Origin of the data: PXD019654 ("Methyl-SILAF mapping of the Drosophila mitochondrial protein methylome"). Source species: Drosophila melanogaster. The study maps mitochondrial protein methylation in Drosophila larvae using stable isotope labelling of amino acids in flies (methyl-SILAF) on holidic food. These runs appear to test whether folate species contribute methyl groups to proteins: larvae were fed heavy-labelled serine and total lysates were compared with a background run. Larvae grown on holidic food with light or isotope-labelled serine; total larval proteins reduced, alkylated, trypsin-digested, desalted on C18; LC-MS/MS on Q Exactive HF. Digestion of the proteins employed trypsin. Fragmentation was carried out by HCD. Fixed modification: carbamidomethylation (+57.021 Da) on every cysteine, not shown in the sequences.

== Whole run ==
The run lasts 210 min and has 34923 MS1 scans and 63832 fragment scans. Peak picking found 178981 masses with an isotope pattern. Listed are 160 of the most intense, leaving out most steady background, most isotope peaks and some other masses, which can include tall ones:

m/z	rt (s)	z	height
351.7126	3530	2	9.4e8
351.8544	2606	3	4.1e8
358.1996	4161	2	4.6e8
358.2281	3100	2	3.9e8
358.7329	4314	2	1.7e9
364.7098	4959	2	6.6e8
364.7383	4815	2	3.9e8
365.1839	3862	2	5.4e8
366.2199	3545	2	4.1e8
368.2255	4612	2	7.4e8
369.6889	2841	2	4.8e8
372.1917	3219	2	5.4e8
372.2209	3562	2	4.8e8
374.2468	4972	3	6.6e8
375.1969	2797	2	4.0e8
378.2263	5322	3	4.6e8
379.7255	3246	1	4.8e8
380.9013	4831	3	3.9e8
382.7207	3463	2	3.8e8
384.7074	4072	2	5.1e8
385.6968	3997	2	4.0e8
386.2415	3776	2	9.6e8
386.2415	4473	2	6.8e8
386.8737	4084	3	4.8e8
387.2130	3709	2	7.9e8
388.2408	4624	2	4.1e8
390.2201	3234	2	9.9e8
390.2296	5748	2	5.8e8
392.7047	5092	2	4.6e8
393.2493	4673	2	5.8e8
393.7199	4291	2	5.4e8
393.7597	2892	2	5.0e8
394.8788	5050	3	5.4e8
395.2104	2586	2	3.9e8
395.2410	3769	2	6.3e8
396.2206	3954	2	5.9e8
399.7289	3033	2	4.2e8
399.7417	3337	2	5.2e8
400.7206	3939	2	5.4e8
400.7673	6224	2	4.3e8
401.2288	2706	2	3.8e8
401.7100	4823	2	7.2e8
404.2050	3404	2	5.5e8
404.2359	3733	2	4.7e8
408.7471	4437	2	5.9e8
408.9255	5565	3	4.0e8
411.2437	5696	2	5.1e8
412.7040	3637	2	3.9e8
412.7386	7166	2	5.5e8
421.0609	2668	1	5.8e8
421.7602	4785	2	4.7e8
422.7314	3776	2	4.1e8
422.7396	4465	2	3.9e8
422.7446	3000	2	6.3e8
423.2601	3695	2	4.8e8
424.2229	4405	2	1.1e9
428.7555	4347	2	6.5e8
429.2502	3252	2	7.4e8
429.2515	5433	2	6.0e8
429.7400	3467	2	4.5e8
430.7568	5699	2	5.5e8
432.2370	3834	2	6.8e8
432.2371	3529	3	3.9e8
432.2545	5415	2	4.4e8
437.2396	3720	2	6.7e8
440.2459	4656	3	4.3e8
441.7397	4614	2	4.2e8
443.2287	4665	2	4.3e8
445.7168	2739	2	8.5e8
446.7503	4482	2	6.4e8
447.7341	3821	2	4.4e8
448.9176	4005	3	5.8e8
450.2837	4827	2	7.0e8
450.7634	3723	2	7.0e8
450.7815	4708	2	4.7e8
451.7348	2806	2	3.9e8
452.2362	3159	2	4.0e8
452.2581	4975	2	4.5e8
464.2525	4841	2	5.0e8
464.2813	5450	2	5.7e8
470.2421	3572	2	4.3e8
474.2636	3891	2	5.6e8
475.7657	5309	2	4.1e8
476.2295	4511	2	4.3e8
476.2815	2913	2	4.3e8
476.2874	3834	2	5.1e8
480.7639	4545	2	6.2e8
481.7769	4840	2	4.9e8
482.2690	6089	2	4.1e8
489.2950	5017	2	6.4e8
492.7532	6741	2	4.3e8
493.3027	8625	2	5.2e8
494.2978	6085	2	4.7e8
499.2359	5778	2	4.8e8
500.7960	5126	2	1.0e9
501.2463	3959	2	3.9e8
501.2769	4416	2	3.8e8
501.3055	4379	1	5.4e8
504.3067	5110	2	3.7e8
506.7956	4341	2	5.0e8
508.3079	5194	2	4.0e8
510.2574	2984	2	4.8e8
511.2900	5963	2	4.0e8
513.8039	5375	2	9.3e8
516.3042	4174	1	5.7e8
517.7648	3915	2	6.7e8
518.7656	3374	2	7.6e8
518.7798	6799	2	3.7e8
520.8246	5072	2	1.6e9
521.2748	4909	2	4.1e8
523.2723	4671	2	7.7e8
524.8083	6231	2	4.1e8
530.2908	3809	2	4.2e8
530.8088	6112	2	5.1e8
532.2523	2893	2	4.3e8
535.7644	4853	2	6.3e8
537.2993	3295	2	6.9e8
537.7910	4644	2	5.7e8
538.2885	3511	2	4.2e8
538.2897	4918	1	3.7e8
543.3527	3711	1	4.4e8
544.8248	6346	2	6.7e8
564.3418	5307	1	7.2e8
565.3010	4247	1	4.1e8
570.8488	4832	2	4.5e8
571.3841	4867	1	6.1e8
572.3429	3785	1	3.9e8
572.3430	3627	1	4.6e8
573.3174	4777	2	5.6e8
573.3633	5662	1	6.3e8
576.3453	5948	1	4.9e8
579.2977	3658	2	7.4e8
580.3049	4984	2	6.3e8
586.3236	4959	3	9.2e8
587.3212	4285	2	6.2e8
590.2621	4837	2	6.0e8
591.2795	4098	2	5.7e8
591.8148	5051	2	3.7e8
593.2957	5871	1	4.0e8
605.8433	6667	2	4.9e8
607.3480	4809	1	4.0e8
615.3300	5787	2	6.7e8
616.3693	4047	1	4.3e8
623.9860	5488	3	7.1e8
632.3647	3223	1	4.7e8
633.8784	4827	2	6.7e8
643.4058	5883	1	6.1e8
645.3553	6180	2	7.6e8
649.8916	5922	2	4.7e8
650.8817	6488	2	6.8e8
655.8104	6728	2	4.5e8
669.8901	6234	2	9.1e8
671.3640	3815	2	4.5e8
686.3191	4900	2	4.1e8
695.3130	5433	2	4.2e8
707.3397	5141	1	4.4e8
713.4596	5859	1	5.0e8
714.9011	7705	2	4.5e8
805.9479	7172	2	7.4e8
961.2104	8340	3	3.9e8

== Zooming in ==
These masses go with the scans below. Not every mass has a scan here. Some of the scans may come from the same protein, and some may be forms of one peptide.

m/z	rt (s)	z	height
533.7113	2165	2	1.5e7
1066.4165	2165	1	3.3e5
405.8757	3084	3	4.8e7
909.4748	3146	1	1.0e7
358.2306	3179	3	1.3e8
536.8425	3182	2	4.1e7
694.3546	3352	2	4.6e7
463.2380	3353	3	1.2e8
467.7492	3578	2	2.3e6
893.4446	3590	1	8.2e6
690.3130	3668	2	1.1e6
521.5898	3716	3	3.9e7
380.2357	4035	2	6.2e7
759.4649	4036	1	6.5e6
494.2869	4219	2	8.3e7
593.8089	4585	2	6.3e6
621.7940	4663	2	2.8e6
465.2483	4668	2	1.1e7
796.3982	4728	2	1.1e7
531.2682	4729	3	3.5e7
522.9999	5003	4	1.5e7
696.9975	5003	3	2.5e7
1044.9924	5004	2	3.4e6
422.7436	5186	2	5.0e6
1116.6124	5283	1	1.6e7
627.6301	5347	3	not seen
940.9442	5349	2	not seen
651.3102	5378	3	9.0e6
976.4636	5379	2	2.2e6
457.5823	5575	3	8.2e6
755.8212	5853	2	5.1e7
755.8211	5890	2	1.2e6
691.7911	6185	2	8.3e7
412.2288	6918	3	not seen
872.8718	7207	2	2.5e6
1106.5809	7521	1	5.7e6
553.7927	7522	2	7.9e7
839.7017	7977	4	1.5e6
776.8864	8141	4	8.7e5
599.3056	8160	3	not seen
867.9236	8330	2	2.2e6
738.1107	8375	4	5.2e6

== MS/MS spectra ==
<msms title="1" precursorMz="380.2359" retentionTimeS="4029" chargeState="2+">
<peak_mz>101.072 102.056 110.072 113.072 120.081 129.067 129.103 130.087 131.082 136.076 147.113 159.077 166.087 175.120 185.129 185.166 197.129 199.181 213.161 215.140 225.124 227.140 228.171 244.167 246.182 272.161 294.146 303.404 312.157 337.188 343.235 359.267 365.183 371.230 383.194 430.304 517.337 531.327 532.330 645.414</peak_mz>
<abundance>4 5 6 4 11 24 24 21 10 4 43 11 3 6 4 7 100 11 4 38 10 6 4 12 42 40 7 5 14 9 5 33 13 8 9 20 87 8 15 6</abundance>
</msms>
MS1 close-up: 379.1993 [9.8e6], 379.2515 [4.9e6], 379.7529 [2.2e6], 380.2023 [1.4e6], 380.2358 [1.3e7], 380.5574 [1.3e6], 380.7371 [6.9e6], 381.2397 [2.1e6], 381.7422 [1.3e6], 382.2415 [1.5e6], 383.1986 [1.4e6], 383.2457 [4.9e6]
Peptide: EISALVK, probability 99%
Source protein: Aspartate aminotransferase (Got2-RA, H5V866)
Fragment matches:
102.056	a1
129.103	y1-18
130.087	y1-17
131.082	internal SA-28
147.113	y1
159.077	internal SA
185.129	internal AL
185.166	internal LV-28
213.161	internal LV
215.140	a2
225.124	b2-18
228.171	y2-18
246.182	y2
272.161	internal ISA
312.157	b3-18
359.267	y3
371.230	precursor-18^2
383.194	b4-18
430.304	y4
517.337	y5

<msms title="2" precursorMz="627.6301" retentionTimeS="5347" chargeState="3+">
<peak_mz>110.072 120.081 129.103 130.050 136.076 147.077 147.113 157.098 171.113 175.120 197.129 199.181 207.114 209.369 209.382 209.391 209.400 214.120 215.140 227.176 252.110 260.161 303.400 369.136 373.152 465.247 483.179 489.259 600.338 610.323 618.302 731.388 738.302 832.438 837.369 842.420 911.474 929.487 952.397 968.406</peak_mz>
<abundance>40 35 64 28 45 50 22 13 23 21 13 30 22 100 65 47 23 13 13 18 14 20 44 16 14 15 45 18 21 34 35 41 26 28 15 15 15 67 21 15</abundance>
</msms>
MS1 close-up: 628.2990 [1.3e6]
Peptide: CAHNPTGVDPTLEQWR, probability 99%
Source protein: Aspartate aminotransferase (Got2-RA, H5V866)
Fragment matches:
110.072	immonium H
175.120	y1
369.136	b3
465.247	y7^2
483.179	b4
489.259	y3
618.302	y4
731.388	y5
738.302	b7
832.438	y6
837.369	b8
911.474	y7-18
929.487	y7
952.397	b9

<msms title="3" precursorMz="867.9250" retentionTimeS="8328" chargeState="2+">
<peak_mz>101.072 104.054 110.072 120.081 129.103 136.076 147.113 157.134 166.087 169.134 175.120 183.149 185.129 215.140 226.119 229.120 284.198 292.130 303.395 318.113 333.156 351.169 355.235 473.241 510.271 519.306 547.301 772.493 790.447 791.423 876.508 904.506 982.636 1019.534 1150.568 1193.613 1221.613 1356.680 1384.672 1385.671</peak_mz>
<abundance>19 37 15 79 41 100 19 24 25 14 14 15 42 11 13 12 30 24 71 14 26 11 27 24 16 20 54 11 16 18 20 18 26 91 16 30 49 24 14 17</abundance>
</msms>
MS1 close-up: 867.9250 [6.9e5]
Peptide: RNLYPFIDMAYQGF, probability 99%
Source protein: Aspartate aminotransferase (Got2-RA, H5V866)
Fragment matches:
101.072	immonium Q
104.054	immonium M
120.081	immonium F
136.076	immonium Y
166.087	y1
229.120	internal ID
292.130	internal YQ
318.113	internal DMA
333.156	y3-18
351.169	y3
473.241	internal PFID
510.271	b8^2
519.306	a4
547.301	b4
791.423	b6
876.508	a7
904.506	b7
1019.534	b8
1150.568	b9
1193.613	a10
1221.613	b10
1356.680	a11
1384.672	b11
1385.671	b11+i

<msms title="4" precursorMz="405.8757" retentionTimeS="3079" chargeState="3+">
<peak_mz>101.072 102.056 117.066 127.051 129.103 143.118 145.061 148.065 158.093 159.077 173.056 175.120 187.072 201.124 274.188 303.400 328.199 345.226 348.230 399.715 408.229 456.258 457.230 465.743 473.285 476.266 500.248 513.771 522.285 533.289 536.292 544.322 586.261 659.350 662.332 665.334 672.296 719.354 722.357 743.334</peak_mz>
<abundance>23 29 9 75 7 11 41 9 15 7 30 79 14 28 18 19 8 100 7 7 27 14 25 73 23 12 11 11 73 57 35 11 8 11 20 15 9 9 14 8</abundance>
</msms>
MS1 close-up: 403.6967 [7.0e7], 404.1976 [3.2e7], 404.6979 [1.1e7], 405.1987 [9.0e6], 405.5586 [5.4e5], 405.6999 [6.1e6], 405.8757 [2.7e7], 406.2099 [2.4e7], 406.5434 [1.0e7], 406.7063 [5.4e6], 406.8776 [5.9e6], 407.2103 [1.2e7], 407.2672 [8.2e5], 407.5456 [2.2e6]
Peptide: GDIDRDAQAVR, probability 99%
Source protein: Aspartate aminotransferase (Got2-RA, H5V866)
Fragment matches:
101.072	immonium Q
145.061	a2
158.093	y1-17
159.077	internal DA-28
173.056	b2
175.120	y1
187.072	internal DA
274.188	y2
328.199	y3-17
345.226	y3
399.715	y7-17^2
408.229	y7^2
456.258	y4-17
457.230	y8-17^2
465.743	y8^2
473.285	y4
500.248	internal DIDR
513.771	y9-17^2
522.285	y9^2
544.322	y5
659.350	y6
672.296	b6
743.334	b7

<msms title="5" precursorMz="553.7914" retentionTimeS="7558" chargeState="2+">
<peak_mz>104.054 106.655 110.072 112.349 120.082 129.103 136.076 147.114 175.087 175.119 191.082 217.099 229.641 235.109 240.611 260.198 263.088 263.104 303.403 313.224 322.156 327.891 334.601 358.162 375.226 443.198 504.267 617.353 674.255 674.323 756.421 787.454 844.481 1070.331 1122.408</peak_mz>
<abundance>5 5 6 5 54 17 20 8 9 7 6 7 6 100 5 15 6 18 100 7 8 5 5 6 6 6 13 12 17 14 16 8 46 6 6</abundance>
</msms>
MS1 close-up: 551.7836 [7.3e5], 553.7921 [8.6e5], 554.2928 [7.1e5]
Peptide: DFGGLIEDLK, probability 99%
Source protein: Aspartate aminotransferase (Got2-RA, H5V866)
Fragment matches:
120.082	immonium F
129.103	y1-18
147.114	y1
235.109	a2
260.198	y2
263.104	b2
358.162	internal IED
375.226	y3
504.267	y4
617.353	y5
787.454	y7
844.481	y8

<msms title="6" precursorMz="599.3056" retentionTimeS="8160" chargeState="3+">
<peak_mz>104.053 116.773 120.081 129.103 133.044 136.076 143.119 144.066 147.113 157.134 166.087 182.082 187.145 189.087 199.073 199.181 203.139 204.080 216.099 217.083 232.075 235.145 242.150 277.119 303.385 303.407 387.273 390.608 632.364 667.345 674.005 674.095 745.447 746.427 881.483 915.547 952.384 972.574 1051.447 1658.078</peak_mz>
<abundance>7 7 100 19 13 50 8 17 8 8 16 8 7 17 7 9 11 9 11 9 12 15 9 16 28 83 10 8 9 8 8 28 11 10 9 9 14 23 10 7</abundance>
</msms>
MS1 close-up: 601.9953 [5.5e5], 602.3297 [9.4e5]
Peptide: DTCALDFGGLIEDLKK at M+1, probability 90%
Source protein: Aspartate aminotransferase (Got2-RA, H5V866)
Fragment matches:
120.081	immonium F
129.103	y1-18
133.044	immonium C(cam)
147.113	y1
189.087	a2
199.073	b2-18
217.083	b2
632.364	y5
745.447	y6
915.547	y8
972.574	y9

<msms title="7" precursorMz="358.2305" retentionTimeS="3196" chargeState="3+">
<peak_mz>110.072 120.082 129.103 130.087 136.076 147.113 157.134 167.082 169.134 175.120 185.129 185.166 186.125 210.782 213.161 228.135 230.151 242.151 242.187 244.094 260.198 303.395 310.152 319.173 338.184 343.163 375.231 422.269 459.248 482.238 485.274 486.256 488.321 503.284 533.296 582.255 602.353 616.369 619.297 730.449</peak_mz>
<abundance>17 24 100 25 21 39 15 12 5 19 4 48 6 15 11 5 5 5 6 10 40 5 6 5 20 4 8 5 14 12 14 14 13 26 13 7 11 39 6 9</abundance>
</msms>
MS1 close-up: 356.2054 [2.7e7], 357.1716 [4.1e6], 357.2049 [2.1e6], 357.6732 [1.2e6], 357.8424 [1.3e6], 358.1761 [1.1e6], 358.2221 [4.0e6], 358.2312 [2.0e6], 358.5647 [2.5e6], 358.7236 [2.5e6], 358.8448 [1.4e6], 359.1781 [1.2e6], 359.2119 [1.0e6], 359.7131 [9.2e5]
Peptide: TKLKDNLIK, probability 99%
Source protein: Aspartate aminotransferase (Got2-RA, H5V866)
Fragment matches:
129.103	y1-18
130.087	y1-17
147.113	y1
230.151	b2
242.187	y2-18
260.198	y2
343.163	internal DNL
422.269	y7^2
602.353	y5
730.449	y6

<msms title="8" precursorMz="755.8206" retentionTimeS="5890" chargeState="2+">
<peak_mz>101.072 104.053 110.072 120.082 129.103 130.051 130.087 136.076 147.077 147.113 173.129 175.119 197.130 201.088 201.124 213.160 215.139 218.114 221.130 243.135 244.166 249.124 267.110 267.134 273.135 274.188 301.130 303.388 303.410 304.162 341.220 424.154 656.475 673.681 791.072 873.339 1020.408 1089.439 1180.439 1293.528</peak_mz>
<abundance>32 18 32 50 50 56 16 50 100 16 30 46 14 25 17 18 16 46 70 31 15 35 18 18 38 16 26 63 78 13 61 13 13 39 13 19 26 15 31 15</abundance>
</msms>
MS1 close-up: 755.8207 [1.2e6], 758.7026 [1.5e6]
Peptide: TFEADGHDFCLAQ, probability 99%
Source protein: Aspartate aminotransferase (Got2-RA, H5V866)
Fragment matches:
101.072	immonium Q
110.072	immonium H
120.082	immonium F
130.051	y1-17
147.077	y1
201.088	y2-17
218.114	y2
221.130	a2
249.124	b2
873.339	b8
1020.408	b9
1180.439	b10
1293.528	b11

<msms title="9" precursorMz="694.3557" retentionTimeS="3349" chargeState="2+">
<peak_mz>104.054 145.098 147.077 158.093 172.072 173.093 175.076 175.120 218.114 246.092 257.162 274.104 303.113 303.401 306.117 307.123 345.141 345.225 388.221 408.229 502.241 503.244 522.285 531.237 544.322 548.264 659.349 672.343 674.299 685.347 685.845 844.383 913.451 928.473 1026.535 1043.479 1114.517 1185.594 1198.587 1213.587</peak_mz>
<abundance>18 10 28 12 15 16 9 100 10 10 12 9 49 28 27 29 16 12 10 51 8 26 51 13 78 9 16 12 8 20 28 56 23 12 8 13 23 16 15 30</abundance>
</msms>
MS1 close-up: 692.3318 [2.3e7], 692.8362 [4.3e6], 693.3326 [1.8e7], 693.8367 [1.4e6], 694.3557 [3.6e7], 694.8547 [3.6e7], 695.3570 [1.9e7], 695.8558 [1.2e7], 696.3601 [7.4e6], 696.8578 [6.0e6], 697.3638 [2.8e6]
Against scan 4, the neutral mass is about 172.09 Da heavier. Shared peaks include scan 4's y1, y3, y5, y6, y7^2 and y9^2. Moved by the same mass: that scan's b2 to 345.141 (b4 here), b6 to 844.383 (b8 here).
Peptide: ATGDIDRDAQAVR, probability 99%
Source protein: Aspartate aminotransferase (Got2-RA, H5V866)
Fragment matches:
145.098	a2
158.093	y1-17
173.093	b2
175.120	y1
257.162	y2-17
274.104	internal TGD
345.141	b4
345.225	y3
408.229	y7^2
522.285	y9^2
544.322	y5
659.349	y6
685.347	precursor-18^2
685.845	precursor-17^2
844.383	b8
913.451	y8-17
1026.535	y9-17
1043.479	b10
1114.517	b11
1185.594	a12
1198.587	y11-17
1213.587	b12

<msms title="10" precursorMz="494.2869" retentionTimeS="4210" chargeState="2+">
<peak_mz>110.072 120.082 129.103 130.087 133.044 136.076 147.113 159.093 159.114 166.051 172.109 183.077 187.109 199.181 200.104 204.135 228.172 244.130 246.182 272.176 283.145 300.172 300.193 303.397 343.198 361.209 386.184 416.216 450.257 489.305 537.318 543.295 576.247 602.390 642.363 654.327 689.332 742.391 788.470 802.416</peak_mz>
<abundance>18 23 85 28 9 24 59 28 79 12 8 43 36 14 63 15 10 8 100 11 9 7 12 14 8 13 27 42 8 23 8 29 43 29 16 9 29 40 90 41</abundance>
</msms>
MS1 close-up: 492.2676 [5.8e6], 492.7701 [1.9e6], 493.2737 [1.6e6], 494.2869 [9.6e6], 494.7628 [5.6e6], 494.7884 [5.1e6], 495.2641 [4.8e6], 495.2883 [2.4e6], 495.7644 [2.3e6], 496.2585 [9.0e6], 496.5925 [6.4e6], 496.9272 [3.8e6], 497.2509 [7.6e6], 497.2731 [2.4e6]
Peptide: AQWLKDVK, probability 99%
Source protein: Aspartate aminotransferase (Got2-RA, H5V866)
Fragment matches:
129.103	y1-18
130.087	y1-17
147.113	y1
159.093	immonium W
172.109	a2
183.077	b2-17
200.104	b2
228.172	y2-18
244.130	internal KD
246.182	y2
272.176	internal WL-28
300.172	internal WL
343.198	y3-18
361.209	y3
386.184	b3
450.257	y7-17^2
489.305	y4
543.295	internal WLKD
602.390	y5
742.391	b6
788.470	y6

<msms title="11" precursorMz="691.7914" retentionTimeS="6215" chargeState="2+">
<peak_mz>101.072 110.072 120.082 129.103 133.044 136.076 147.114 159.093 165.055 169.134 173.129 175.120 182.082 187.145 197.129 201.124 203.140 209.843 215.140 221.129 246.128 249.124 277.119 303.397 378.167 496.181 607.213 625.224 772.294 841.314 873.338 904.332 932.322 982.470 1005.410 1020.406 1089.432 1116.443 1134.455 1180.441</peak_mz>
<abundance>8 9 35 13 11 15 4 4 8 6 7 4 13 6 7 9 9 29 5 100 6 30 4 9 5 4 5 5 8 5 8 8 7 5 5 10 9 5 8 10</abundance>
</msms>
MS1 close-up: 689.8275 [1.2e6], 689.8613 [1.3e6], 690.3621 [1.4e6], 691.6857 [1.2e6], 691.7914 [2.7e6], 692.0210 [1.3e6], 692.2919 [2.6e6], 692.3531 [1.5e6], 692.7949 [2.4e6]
Against scan 8, the neutral mass is about 128.06 Da lighter. Recurring here: scan 8's b2, b8, b9 and b10.
Peptide: TFEADGHDFCLA, probability 80%; or other, probability 20%
Source protein: Aspartate aminotransferase (Got2-RA, H5V866), if the peptide is right
Fragment matches:
110.072	immonium H
120.082	immonium F
133.044	immonium C(cam)
203.140	y2
221.129	a2
249.124	b2
277.119	internal FE
378.167	b3
873.338	b8
1005.410	y9
1020.406	b9
1116.443	y10-18
1134.455	y10
1180.441	b10

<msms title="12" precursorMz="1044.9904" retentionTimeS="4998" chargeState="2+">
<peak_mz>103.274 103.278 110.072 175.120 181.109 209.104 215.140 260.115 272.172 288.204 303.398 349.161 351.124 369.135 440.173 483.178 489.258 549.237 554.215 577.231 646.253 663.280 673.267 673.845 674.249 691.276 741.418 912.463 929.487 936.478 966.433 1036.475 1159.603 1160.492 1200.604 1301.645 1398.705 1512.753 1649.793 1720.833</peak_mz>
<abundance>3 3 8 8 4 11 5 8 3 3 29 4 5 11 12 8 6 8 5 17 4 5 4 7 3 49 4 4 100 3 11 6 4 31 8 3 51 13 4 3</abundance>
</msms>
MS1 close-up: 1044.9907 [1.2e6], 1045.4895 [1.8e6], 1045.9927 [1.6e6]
Relative to scan 2, this peptide measures about 208.10 Da heavier. Recurring here: scan 2's y1, y3 and y7. Shifted by that mass: that scan's b3 to 577.231 (b5 here), b4 to 691.276 (b6 here), b9 to 1160.492 (b11 here).
Peptide: HACAHNPTGVDPTLEQWR, probability 99%
Source protein: Aspartate aminotransferase (Got2-RA, H5V866)
Fragment matches:
110.072	immonium H
175.120	y1
181.109	a2
209.104	b2
215.140	internal TL
349.161	internal HNP
351.124	b3-18
369.135	b3
440.173	b4
483.178	internal CAHN
489.258	y3
549.237	a5
577.231	b5
663.280	a6
673.267	b6-18
674.249	b6-17
691.276	b6
912.463	y7-17
929.487	y7
1036.475	precursor-17^2
1160.492	b11
1200.604	y10
1301.645	y11
1398.705	y12
1512.753	y13
1649.793	y14
1720.833	y15

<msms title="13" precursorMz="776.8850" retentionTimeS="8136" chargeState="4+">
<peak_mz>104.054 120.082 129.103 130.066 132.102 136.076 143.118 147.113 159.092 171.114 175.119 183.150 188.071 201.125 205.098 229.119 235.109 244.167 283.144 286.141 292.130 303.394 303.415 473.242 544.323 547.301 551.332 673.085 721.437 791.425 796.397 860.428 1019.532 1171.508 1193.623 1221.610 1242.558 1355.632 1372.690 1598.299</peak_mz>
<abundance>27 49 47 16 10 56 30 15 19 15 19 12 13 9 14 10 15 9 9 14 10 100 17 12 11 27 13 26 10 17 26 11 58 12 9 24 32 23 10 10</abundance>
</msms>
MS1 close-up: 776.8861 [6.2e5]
Peptide: RNLYPFIDMAYQGFATGDIDRDAQAVR at M+1, probability 90%
Source protein: Aspartate aminotransferase (Got2-RA, H5V866)
Fragment matches:
104.054	immonium M
120.082	immonium F
136.076	immonium Y
175.119	y1
286.141	internal GDI
473.242	internal PFID
544.323	y5
547.301	b4
791.425	b6
796.397	y15^2
860.428	y16^2
1019.532	b8
1193.623	a10
1221.610	b10

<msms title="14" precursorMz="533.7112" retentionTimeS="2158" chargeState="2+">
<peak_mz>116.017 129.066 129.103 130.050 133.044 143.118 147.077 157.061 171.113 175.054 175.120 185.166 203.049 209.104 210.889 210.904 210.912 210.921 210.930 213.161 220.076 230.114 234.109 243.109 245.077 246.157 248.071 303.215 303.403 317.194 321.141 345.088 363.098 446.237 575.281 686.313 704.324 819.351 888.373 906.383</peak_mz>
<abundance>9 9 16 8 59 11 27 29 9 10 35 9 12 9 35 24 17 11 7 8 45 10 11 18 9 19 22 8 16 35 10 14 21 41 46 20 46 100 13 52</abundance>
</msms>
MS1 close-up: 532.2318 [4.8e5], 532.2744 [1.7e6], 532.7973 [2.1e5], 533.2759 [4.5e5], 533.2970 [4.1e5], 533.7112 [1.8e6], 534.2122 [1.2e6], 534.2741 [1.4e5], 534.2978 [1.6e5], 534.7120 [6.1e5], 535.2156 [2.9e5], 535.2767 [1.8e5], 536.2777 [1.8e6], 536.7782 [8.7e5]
Peptide: CSDEEEAAR, probability 99%
Source protein: Aspartate aminotransferase (Got2-RA, H5V866)
Fragment matches:
133.044	a1
175.120	y1
220.076	a2
245.077	internal DE
246.157	y2
248.071	b2
317.194	y3
345.088	b3-18
363.098	b3
446.237	y4
575.281	y5
686.313	y6-18
704.324	y6
819.351	y7
888.373	y8-18
906.383	y8

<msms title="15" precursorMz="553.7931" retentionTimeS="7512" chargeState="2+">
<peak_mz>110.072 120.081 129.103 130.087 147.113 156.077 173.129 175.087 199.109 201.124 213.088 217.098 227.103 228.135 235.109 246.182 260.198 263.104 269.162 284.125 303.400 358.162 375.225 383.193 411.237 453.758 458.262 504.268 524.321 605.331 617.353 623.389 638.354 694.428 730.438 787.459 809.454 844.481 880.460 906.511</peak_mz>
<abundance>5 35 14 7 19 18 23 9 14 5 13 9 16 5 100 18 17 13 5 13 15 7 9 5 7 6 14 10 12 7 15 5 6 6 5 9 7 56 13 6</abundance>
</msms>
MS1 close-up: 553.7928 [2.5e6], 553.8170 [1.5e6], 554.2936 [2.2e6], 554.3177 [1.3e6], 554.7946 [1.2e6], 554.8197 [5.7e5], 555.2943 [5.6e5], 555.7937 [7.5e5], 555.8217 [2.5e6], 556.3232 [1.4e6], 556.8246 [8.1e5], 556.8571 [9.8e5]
The same precursor as scan 5. Recurring here: scan 5's b2, y1, y2, y3, y4, y5, y7 and y8.
Peptide: DFGGLIEDLK, probability 99%
Source protein: Aspartate aminotransferase (Got2-RA, H5V866)
Fragment matches:
120.081	immonium F
129.103	y1-18
130.087	y1-17
147.113	y1
228.135	internal GGL
235.109	a2
260.198	y2
263.104	b2
358.162	internal IED
375.225	y3
504.268	y4
617.353	y5
730.438	y6
787.459	y7
844.481	y8

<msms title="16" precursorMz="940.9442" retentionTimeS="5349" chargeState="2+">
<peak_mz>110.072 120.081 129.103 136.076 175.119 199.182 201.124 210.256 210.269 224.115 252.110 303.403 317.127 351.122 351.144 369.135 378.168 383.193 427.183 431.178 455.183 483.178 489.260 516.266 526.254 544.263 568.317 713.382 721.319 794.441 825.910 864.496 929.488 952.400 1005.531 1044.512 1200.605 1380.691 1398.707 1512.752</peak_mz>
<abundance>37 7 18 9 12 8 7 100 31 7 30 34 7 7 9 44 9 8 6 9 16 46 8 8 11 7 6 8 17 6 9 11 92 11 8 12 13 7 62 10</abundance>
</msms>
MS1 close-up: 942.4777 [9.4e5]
The same neutral mass as scan 2, at another charge and at about the same time. Recurring here: scan 2's b3, b4, b9, y1, y3 and y7.
Peptide: CAHNPTGVDPTLEQWR, probability 90%
Source protein: Aspartate aminotransferase (Got2-RA, H5V866)
Fragment matches:
110.072	immonium H
175.119	y1
224.115	internal HN-28
252.110	internal HN
351.122	b3-18
369.135	b3
455.183	a4
483.178	b4
489.260	y3
713.382	y5-18
929.488	y7
952.400	b9
1044.512	y8
1200.605	y10
1380.691	y12-18
1398.707	y12
1512.752	y13

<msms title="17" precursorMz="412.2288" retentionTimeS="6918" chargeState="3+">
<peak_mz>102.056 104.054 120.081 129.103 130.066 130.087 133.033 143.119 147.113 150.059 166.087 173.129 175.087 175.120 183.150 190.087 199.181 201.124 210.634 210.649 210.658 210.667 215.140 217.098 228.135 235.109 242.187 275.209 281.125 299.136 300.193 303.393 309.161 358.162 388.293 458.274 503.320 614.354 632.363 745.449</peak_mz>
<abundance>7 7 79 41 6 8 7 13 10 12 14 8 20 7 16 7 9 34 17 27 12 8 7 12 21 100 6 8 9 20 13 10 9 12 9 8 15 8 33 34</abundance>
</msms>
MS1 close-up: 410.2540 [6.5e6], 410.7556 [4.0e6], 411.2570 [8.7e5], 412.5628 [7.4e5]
Against scan 15, the neutral mass is about 128.09 Da heavier. Shared peaks include scan 15's y1. Moved by the same mass: that scan's y2 to 388.293 (y3 here), y3 to 503.320 (y4 here), y4 to 632.363 (y5 here), y5 to 745.449 (y6 here).
Peptide: DFGGLIEDLKK, probability 99%
Source protein: Aspartate aminotransferase (Got2-RA, H5V866)
Fragment matches:
102.056	immonium E
120.081	immonium F
129.103	y1-18
130.087	y1-17
147.113	y1
228.135	internal GGL
235.109	a2
242.187	internal LK
275.209	y2
358.162	internal IED
388.293	y3
503.320	y4
614.354	y5-18
632.363	y5
745.449	y6

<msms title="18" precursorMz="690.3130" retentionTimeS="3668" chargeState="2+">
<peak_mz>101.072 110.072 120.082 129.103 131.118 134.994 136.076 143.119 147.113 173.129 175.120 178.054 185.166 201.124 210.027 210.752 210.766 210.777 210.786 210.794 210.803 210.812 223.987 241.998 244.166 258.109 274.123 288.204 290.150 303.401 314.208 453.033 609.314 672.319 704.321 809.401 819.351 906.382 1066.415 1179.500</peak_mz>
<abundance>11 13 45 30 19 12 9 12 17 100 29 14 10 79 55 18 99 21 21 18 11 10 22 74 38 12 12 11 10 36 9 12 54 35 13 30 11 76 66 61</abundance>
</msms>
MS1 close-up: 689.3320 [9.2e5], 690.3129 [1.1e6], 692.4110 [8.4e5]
Against scan 14, the neutral mass is about 313.20 Da heavier. The peaks in common include scan 14's y1, y6, y7 and y8.
Peptide: TVLCSDEEEAAR, probability 99%
Source protein: Aspartate aminotransferase (Got2-RA, H5V866)
Fragment matches:
173.129	a2
175.120	y1
201.124	b2
314.208	b3
704.321	y6
819.351	y7
906.382	y8
1066.415	y9
1179.500	y10

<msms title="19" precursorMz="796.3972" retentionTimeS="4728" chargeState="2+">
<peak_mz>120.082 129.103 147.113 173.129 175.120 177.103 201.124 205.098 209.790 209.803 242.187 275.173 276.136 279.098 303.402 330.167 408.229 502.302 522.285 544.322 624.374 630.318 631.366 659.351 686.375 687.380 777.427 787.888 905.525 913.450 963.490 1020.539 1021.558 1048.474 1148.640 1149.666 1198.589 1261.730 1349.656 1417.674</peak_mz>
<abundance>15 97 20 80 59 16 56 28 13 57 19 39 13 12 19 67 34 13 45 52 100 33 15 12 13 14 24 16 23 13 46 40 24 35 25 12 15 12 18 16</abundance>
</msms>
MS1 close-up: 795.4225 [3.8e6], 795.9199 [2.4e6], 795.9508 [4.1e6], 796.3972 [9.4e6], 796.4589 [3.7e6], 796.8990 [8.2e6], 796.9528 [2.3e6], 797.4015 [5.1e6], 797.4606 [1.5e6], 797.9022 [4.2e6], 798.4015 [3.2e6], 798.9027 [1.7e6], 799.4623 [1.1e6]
Compared with scan 9, the neutral mass is about 204.08 Da heavier. Recurring here: scan 9's y1, y5, y6, y7^2 and y9^2. Moved by the same mass: scan 9's b8 to 1048.474 (b10 here), b12 to 1417.674 (b14 here).
Peptide: GFATGDIDRDAQAVR, probability 99%
Source protein: Aspartate aminotransferase (Got2-RA, H5V866)
Fragment matches:
120.082	immonium F
175.120	y1
177.103	a2
205.098	b2
276.136	b3
408.229	y7^2
522.285	y9^2
544.322	y5
659.351	y6
787.888	precursor-17^2
913.450	y8-17
1048.474	b10
1198.589	y11-17
1417.674	b14

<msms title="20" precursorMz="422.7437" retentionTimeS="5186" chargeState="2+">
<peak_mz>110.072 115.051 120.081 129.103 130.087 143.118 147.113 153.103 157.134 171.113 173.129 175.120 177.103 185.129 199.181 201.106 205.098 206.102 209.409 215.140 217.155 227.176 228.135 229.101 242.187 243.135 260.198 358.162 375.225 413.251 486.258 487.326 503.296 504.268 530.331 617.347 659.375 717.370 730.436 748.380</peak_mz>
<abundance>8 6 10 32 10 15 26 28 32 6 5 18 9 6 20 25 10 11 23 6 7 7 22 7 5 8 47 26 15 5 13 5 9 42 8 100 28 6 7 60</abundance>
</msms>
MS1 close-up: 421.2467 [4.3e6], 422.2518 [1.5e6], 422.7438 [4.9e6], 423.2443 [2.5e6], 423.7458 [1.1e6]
Relative to scan 5, this peptide measures about 262.10 Da lighter. Shared peaks include that scan's y1, y2, y3, y4 and y5.
Peptide: GGLIEDLK, probability 99%
Source protein: Aspartate aminotransferase (Got2-RA, H5V866)
Fragment matches:
115.051	b2
129.103	y1-18
130.087	y1-17
147.113	y1
228.135	b3
242.187	y2-18
260.198	y2
358.162	internal IED
375.225	y3
486.258	y4-18
504.268	y4
617.347	y5
730.436	y6

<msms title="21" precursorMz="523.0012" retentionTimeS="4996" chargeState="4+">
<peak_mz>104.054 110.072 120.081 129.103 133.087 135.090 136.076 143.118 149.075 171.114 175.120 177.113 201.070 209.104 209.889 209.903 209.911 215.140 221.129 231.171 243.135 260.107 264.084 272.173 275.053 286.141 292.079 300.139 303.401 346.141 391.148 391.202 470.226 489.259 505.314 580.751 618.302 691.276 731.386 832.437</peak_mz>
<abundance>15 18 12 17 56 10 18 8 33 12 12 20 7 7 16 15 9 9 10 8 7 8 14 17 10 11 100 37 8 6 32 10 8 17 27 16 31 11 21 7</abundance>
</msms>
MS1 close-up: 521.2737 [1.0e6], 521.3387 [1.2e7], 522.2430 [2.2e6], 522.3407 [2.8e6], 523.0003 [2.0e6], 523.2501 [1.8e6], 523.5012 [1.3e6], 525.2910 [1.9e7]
Same neutral mass as scan 12, in a different charge state and at about the same time. Shared peaks include scan 12's b2, b6, y1 and y3.
Peptide: HACAHNPTGVDPTLEQWR, probability 90%
Source protein: Aspartate aminotransferase (Got2-RA, H5V866)
Fragment matches:
110.072	immonium H
175.120	y1
209.104	b2
346.141	b6^2
470.226	internal PTGVD
489.259	y3
580.751	b11^2
618.302	y4
691.276	b6
731.386	y5
832.437	y6

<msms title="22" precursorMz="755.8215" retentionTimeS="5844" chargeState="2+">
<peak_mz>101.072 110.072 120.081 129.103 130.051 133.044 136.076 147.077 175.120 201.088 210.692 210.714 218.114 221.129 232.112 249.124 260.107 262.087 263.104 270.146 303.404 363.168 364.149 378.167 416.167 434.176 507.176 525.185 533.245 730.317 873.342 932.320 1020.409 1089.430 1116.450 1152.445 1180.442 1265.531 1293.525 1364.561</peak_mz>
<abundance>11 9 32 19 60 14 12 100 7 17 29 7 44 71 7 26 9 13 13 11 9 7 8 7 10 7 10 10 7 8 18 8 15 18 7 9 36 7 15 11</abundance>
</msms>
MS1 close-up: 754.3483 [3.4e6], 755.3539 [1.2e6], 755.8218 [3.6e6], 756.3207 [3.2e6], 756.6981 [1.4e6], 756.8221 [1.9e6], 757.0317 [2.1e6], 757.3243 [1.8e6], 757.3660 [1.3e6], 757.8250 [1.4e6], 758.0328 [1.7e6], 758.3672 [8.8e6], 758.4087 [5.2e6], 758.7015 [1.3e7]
Same precursor as scan 8. Shared peaks include scan 8's b2, b8, b9, b10, b11, y1 and y2.
Peptide: TFEADGHDFCLAQ, probability 99%
Source protein: Aspartate aminotransferase (Got2-RA, H5V866)
Fragment matches:
101.072	immonium Q
110.072	immonium H
120.081	immonium F
130.051	y1-17
133.044	immonium C(cam)
147.077	y1
201.088	y2-17
218.114	y2
221.129	a2
249.124	b2
263.104	internal DF
378.167	b3
873.342	b8
1020.409	b9
1116.450	y10-17
1152.445	a10
1180.442	b10
1265.531	a11
1293.525	b11
1364.561	b12

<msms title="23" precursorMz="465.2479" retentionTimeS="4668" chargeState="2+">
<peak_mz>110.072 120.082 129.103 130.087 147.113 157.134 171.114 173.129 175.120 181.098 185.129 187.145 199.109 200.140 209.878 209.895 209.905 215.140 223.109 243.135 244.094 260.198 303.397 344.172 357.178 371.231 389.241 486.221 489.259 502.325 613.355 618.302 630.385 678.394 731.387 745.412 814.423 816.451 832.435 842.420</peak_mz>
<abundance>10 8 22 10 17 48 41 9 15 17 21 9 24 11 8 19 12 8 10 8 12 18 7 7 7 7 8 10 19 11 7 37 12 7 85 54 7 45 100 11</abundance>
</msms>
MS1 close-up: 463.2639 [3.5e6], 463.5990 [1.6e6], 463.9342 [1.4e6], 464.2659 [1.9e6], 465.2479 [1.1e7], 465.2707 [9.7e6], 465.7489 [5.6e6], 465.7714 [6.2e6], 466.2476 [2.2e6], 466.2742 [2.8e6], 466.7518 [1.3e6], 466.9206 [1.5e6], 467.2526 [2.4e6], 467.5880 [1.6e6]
Relative to scan 2, the neutral mass is about 951.39 Da lighter. The peaks in common include scan 2's y1, y3, y4, y5 and y6.
Peptide: PTLEQWR, probability 99%
Source protein: Aspartate aminotransferase (Got2-RA, H5V866)
Fragment matches:
171.114	a2
175.120	y1
181.098	b2-18
187.145	internal TL-28
199.109	b2
215.140	internal TL
243.135	internal LE
344.172	y2-17
489.259	y3
618.302	y4
731.387	y5
814.423	y6-18
832.435	y6

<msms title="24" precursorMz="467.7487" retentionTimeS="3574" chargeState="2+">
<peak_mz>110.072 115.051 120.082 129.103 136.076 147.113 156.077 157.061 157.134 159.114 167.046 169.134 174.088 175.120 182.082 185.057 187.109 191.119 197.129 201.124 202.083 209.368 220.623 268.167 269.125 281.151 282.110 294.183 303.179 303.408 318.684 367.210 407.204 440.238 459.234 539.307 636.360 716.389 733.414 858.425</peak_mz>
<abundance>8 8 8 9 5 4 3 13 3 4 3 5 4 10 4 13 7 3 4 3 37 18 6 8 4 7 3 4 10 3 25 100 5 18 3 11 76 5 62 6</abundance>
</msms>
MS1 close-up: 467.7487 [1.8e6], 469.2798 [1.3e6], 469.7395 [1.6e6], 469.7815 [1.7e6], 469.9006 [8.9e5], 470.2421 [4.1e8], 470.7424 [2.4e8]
Peptide: SNPPVHGAR, probability 99%
Source protein: Aspartate aminotransferase (Got2-RA, H5V866)
Fragment matches:
110.072	immonium H
169.134	internal PV-28
174.088	a2
175.120	y1
185.057	b2-17
197.129	internal PV
202.083	b2
220.623	y4^2
282.110	b3-17
294.183	internal PPV
303.179	y3
318.684	y6^2
367.210	y7^2
440.238	y4
459.234	precursor-17^2
539.307	y5
636.360	y6
716.389	y7-17
733.414	y7

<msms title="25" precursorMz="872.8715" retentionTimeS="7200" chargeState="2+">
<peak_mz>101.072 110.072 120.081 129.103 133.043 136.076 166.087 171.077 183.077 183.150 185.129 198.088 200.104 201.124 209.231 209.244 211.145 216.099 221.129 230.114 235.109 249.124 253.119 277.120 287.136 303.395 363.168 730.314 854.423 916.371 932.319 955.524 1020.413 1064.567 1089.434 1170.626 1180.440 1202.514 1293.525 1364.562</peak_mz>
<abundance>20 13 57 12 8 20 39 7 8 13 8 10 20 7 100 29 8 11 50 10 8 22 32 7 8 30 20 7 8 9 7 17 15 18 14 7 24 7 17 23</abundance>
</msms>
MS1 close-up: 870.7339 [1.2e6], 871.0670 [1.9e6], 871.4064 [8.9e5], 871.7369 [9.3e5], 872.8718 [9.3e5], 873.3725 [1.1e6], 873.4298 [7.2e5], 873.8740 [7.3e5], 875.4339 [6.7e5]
Compared with scan 22, the neutral mass is about 234.10 Da heavier. The peaks in common include that scan's b2, b9, b10, b11 and b12.
Peptide: TFEADGHDFCLAQSF, probability 99%
Source protein: Aspartate aminotransferase (Got2-RA, H5V866)
Fragment matches:
101.072	immonium Q
110.072	immonium H
120.081	immonium F
133.043	immonium C(cam)
166.087	y1
185.129	internal LA
198.088	internal QS-18
200.104	internal AQ
216.099	internal QS
221.129	a2
235.109	y2-18
249.124	b2
253.119	y2
277.120	internal FE
287.136	internal AQS
363.168	y3-18
1020.413	b9
1180.440	b10
1293.525	b11
1364.562	b12

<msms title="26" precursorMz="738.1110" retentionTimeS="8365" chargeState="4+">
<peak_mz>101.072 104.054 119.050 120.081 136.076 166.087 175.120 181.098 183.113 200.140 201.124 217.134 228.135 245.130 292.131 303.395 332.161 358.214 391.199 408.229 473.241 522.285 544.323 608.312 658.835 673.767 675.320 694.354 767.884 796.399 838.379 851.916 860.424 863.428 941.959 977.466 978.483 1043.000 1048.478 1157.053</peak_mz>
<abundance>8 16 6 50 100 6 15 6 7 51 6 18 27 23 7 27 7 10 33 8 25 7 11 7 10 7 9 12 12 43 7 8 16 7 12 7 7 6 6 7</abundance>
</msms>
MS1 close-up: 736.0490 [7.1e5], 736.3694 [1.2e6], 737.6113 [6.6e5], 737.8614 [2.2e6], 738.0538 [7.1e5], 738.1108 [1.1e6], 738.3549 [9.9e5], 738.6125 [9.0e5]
Peptide: NLYPFIDMAYQGFATGDIDRDAQAVR at M+2, probability 99%
Source protein: Aspartate aminotransferase (Got2-RA, H5V866)
Fragment matches:
101.072	immonium Q
104.054	immonium M
120.081	immonium F
136.076	immonium Y
175.120	y1
200.140	a2
217.134	internal PF-28
228.135	b2
245.130	internal PF
292.131	internal YQ
358.214	internal PFI
391.199	b3
408.229	y7^2
473.241	internal PFID
522.285	y9^2
544.323	y5
608.312	y11^2
658.835	y12^2
675.320	internal PFIDMA
694.354	y13^2
767.884	y14^2
796.399	y15^2
851.916	y16-17^2
860.424	y16^2
863.428	b7
941.959	y17^2
1043.000	y19^2
1048.478	b9-17
1157.053	y21^2

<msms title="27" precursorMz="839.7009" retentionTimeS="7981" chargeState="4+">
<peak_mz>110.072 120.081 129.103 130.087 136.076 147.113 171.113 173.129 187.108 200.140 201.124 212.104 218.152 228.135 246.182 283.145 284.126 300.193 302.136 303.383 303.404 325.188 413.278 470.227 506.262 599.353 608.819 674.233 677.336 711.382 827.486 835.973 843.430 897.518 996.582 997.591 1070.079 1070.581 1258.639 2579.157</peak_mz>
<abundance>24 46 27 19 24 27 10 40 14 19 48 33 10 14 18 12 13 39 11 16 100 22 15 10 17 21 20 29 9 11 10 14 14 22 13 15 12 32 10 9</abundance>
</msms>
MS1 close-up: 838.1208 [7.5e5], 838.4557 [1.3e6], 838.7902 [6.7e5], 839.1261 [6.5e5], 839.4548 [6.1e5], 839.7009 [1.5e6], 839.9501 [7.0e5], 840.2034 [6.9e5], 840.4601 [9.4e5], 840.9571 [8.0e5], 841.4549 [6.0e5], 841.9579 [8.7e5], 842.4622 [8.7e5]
Peptide: SIVLLHACAHNPTGVDPTLEQWREISALVK at M+1, probability 60%; or other, probability 40%
Source protein: Aspartate aminotransferase (Got2-RA, H5V866), if the peptide is right
Fragment matches:
110.072	immonium H
129.103	y1-18
130.087	y1-17
147.113	y1
173.129	a2
201.124	b2
246.182	y2
300.193	b3
413.278	b4
470.227	internal PTGVD
608.819	b11^2
843.430	b16^2
1070.079	y19^2
1070.581	y19^2+i

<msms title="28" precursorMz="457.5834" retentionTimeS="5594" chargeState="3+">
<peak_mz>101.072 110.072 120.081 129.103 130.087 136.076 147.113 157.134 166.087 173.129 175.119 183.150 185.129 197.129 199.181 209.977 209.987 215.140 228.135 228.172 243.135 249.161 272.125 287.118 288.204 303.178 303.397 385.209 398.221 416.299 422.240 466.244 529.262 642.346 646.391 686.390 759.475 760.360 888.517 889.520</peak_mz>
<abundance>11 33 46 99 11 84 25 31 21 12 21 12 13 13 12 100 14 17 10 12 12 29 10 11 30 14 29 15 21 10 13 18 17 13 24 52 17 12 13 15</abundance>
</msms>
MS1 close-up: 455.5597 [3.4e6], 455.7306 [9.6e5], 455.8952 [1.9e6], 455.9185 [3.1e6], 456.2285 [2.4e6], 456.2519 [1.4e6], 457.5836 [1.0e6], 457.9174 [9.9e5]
Peptide: IAAEILNNEDLR, probability 90%
Source protein: Aspartate aminotransferase (Got2-RA, H5V866)
Fragment matches:
157.134	a2
175.119	y1
185.129	b2
228.172	a3
288.204	y2
385.209	b4
760.360	y6

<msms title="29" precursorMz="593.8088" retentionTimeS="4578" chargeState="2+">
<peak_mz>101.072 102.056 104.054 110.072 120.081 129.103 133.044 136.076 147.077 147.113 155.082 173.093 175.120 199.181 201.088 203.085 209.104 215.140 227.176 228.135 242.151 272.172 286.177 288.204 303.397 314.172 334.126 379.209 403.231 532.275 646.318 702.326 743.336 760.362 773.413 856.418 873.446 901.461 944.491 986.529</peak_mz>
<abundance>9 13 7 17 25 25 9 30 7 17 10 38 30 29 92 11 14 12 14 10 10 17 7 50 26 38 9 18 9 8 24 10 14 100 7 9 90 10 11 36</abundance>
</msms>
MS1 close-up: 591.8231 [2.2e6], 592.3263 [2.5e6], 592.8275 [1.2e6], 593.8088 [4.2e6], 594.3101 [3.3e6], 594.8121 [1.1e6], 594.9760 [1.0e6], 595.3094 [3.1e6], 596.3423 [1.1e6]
Against scan 28, this peptide measures about 184.13 Da lighter. Recurring here: that scan's y1, y2 and y6. Moved by the same mass: that scan's b4 to 201.088 (b2 here).
Peptide: AEILNNEDLR, probability 99%
Source protein: Aspartate aminotransferase (Got2-RA, H5V866)
Fragment matches:
102.056	immonium E
173.093	a2
175.120	y1
199.181	internal IL-28
201.088	b2
227.176	internal IL
228.135	internal LN
286.177	a3
288.204	y2
314.172	b3
403.231	y3
532.275	y4
646.318	y5
743.336	y6-17
760.362	y6
856.418	y7-17
873.446	y7
986.529	y8

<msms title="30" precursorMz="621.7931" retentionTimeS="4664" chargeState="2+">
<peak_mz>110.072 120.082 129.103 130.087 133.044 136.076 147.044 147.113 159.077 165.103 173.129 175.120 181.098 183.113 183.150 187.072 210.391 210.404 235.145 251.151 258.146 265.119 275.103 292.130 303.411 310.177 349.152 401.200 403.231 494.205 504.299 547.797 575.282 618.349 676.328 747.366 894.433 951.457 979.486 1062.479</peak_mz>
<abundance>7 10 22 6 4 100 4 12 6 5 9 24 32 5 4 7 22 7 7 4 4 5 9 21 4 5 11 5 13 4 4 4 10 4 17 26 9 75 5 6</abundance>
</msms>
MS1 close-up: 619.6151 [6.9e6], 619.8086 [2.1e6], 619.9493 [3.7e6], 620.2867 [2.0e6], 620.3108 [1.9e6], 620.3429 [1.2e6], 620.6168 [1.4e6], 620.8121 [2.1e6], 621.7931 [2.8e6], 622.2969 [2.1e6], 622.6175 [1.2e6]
Peptide: YQGFATGDIDR, probability 99%
Source protein: Aspartate aminotransferase (Got2-RA, H5V866)
Fragment matches:
120.082	immonium F
136.076	immonium Y
159.077	internal TG
175.120	y1
275.103	b2-17
292.130	b2
349.152	b3
403.231	y3
575.282	y5
676.328	y6
747.366	y7
894.433	y8
951.457	y9

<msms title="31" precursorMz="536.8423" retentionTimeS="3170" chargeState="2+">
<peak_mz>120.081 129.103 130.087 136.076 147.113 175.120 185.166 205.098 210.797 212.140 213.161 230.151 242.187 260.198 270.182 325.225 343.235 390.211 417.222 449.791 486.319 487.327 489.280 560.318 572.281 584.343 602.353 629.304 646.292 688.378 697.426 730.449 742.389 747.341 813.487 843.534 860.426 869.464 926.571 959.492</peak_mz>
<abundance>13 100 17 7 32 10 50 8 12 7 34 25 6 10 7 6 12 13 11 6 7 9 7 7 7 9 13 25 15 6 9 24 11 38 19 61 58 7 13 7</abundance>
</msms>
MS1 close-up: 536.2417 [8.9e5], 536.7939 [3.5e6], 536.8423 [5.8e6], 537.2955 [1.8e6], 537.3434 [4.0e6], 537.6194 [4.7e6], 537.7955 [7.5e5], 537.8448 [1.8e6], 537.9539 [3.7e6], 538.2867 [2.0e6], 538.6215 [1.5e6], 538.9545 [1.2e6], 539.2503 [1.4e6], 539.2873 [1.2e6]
The same neutral mass as scan 7, at another charge and at about the same time. Shared peaks include scan 7's b2, y1, y2, y5 and y6.
Peptide: TKLKDNLIK, probability 99%
Source protein: Aspartate aminotransferase (Got2-RA, H5V866)
Fragment matches:
129.103	y1-18
130.087	y1-17
147.113	y1
212.140	b2-18
230.151	b2
242.187	y2-18
260.198	y2
325.225	b3-18
343.235	b3
486.319	y8^2
487.327	y4
584.343	y5-18
602.353	y5
730.449	y6
813.487	b7
843.534	y7
926.571	b8
Likely interfering peptide: TRLQNQQIGPNGER (3+), giving y1 175.120, y5 572.281, y6 629.304, y7 742.389, b7 869.464

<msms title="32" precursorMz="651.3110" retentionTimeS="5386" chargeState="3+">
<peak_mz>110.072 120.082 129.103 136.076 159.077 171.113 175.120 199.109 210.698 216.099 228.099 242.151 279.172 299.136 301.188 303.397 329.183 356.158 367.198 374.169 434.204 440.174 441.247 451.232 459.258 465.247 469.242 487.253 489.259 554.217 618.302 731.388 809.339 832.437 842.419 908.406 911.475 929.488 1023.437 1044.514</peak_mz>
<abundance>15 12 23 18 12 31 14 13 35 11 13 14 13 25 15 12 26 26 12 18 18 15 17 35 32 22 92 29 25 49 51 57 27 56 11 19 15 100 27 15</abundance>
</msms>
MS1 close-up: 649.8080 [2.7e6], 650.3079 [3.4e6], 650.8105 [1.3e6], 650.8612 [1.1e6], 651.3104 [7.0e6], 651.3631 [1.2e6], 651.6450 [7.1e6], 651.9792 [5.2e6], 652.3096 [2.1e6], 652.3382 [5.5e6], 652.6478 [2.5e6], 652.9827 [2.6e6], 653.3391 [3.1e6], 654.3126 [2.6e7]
Compared with scan 16, the neutral mass is about 71.04 Da heavier. Recurring here: that scan's y1, y3, y7 and y8. Shifted by that mass: scan 16's b3 to 440.174 (b4 here), b4 to 554.217 (b5 here), b9 to 1023.437 (b10 here).
Peptide: ACAHNPTGVDPTLEQWR, probability 99%
Source protein: Aspartate aminotransferase (Got2-RA, H5V866)
Fragment matches:
110.072	immonium H
159.077	internal TG
171.113	internal PT-28
175.120	y1
199.109	internal PT
440.174	b4
465.247	y7^2
489.259	y3
554.217	b5
618.302	y4
731.388	y5
809.339	b8
832.437	y6
908.406	b9
911.475	y7-18
929.488	y7
1023.437	b10
1044.514	y8

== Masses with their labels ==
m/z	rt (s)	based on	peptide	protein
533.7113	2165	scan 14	CSDEEEAAR	Got2-RA
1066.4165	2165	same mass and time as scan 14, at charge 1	CSDEEEAAR	Got2-RA
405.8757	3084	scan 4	GDIDRDAQAVR	Got2-RA
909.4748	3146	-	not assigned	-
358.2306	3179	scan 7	TKLKDNLIK	Got2-RA
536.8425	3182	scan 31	TKLKDNLIK	Got2-RA
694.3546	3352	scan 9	ATGDIDRDAQAVR	Got2-RA
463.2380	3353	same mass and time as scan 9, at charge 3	ATGDIDRDAQAVR	Got2-RA
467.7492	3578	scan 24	SNPPVHGAR	Got2-RA
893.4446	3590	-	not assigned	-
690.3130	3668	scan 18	TVLCSDEEEAAR	Got2-RA
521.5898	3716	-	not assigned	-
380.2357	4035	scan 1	EISALVK	Got2-RA
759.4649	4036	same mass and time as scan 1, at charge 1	EISALVK	Got2-RA
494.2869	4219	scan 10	AQWLKDVK	Got2-RA
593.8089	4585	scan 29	AEILNNEDLR	Got2-RA
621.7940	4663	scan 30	YQGFATGDIDR	Got2-RA
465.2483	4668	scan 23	PTLEQWR	Got2-RA
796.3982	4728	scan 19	GFATGDIDRDAQAVR	Got2-RA
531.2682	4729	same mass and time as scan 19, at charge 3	GFATGDIDRDAQAVR	Got2-RA
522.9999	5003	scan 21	HACAHNPTGVDPTLEQWR	Got2-RA
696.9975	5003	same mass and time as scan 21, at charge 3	HACAHNPTGVDPTLEQWR	Got2-RA
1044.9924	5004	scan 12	HACAHNPTGVDPTLEQWR	Got2-RA
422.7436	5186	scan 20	GGLIEDLK	Got2-RA
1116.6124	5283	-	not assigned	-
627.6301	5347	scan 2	CAHNPTGVDPTLEQWR	Got2-RA
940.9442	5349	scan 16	CAHNPTGVDPTLEQWR	Got2-RA
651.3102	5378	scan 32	ACAHNPTGVDPTLEQWR	Got2-RA
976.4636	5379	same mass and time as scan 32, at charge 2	ACAHNPTGVDPTLEQWR	Got2-RA
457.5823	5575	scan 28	IAAEILNNEDLR	Got2-RA
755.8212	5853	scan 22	TFEADGHDFCLAQ	Got2-RA
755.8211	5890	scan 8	TFEADGHDFCLAQ	Got2-RA
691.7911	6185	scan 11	TFEADGHDFCLA (uncertain)	Got2-RA, if the peptide is right
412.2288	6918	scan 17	DFGGLIEDLKK	Got2-RA
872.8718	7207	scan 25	TFEADGHDFCLAQSF	Got2-RA
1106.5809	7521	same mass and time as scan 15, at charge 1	DFGGLIEDLK	Got2-RA
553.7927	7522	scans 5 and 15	DFGGLIEDLK	Got2-RA
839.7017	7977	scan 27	SIVLLHACAHNPTGVDPTLEQWREISALVK at M+1 (uncertain)	Got2-RA, if the peptide is right
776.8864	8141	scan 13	RNLYPFIDMAYQGFATGDIDRDAQAVR at M+1	Got2-RA
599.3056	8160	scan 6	DTCALDFGGLIEDLKK at M+1	Got2-RA
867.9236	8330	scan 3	RNLYPFIDMAYQGF	Got2-RA
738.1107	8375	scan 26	NLYPFIDMAYQGFATGDIDRDAQAVR at M+2	Got2-RA

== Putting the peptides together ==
- Scans 1, 2, 3, 4, 5, 6, 7, 8, 9, 10, 12, 13, 14, 15, 16, 17, 18, 19, 20, 21, 22, 23, 24, 25, 26, 28, 29, 30, 31 and 32: 25 peptides of Aspartate aminotransferase (Got2-RA, H5V866). These scans cover residues 187-202, 212-236, 238-279, 294-305, 319-347 and 358-366 of its 432 residues. Scans 11 and 27 may belong here too.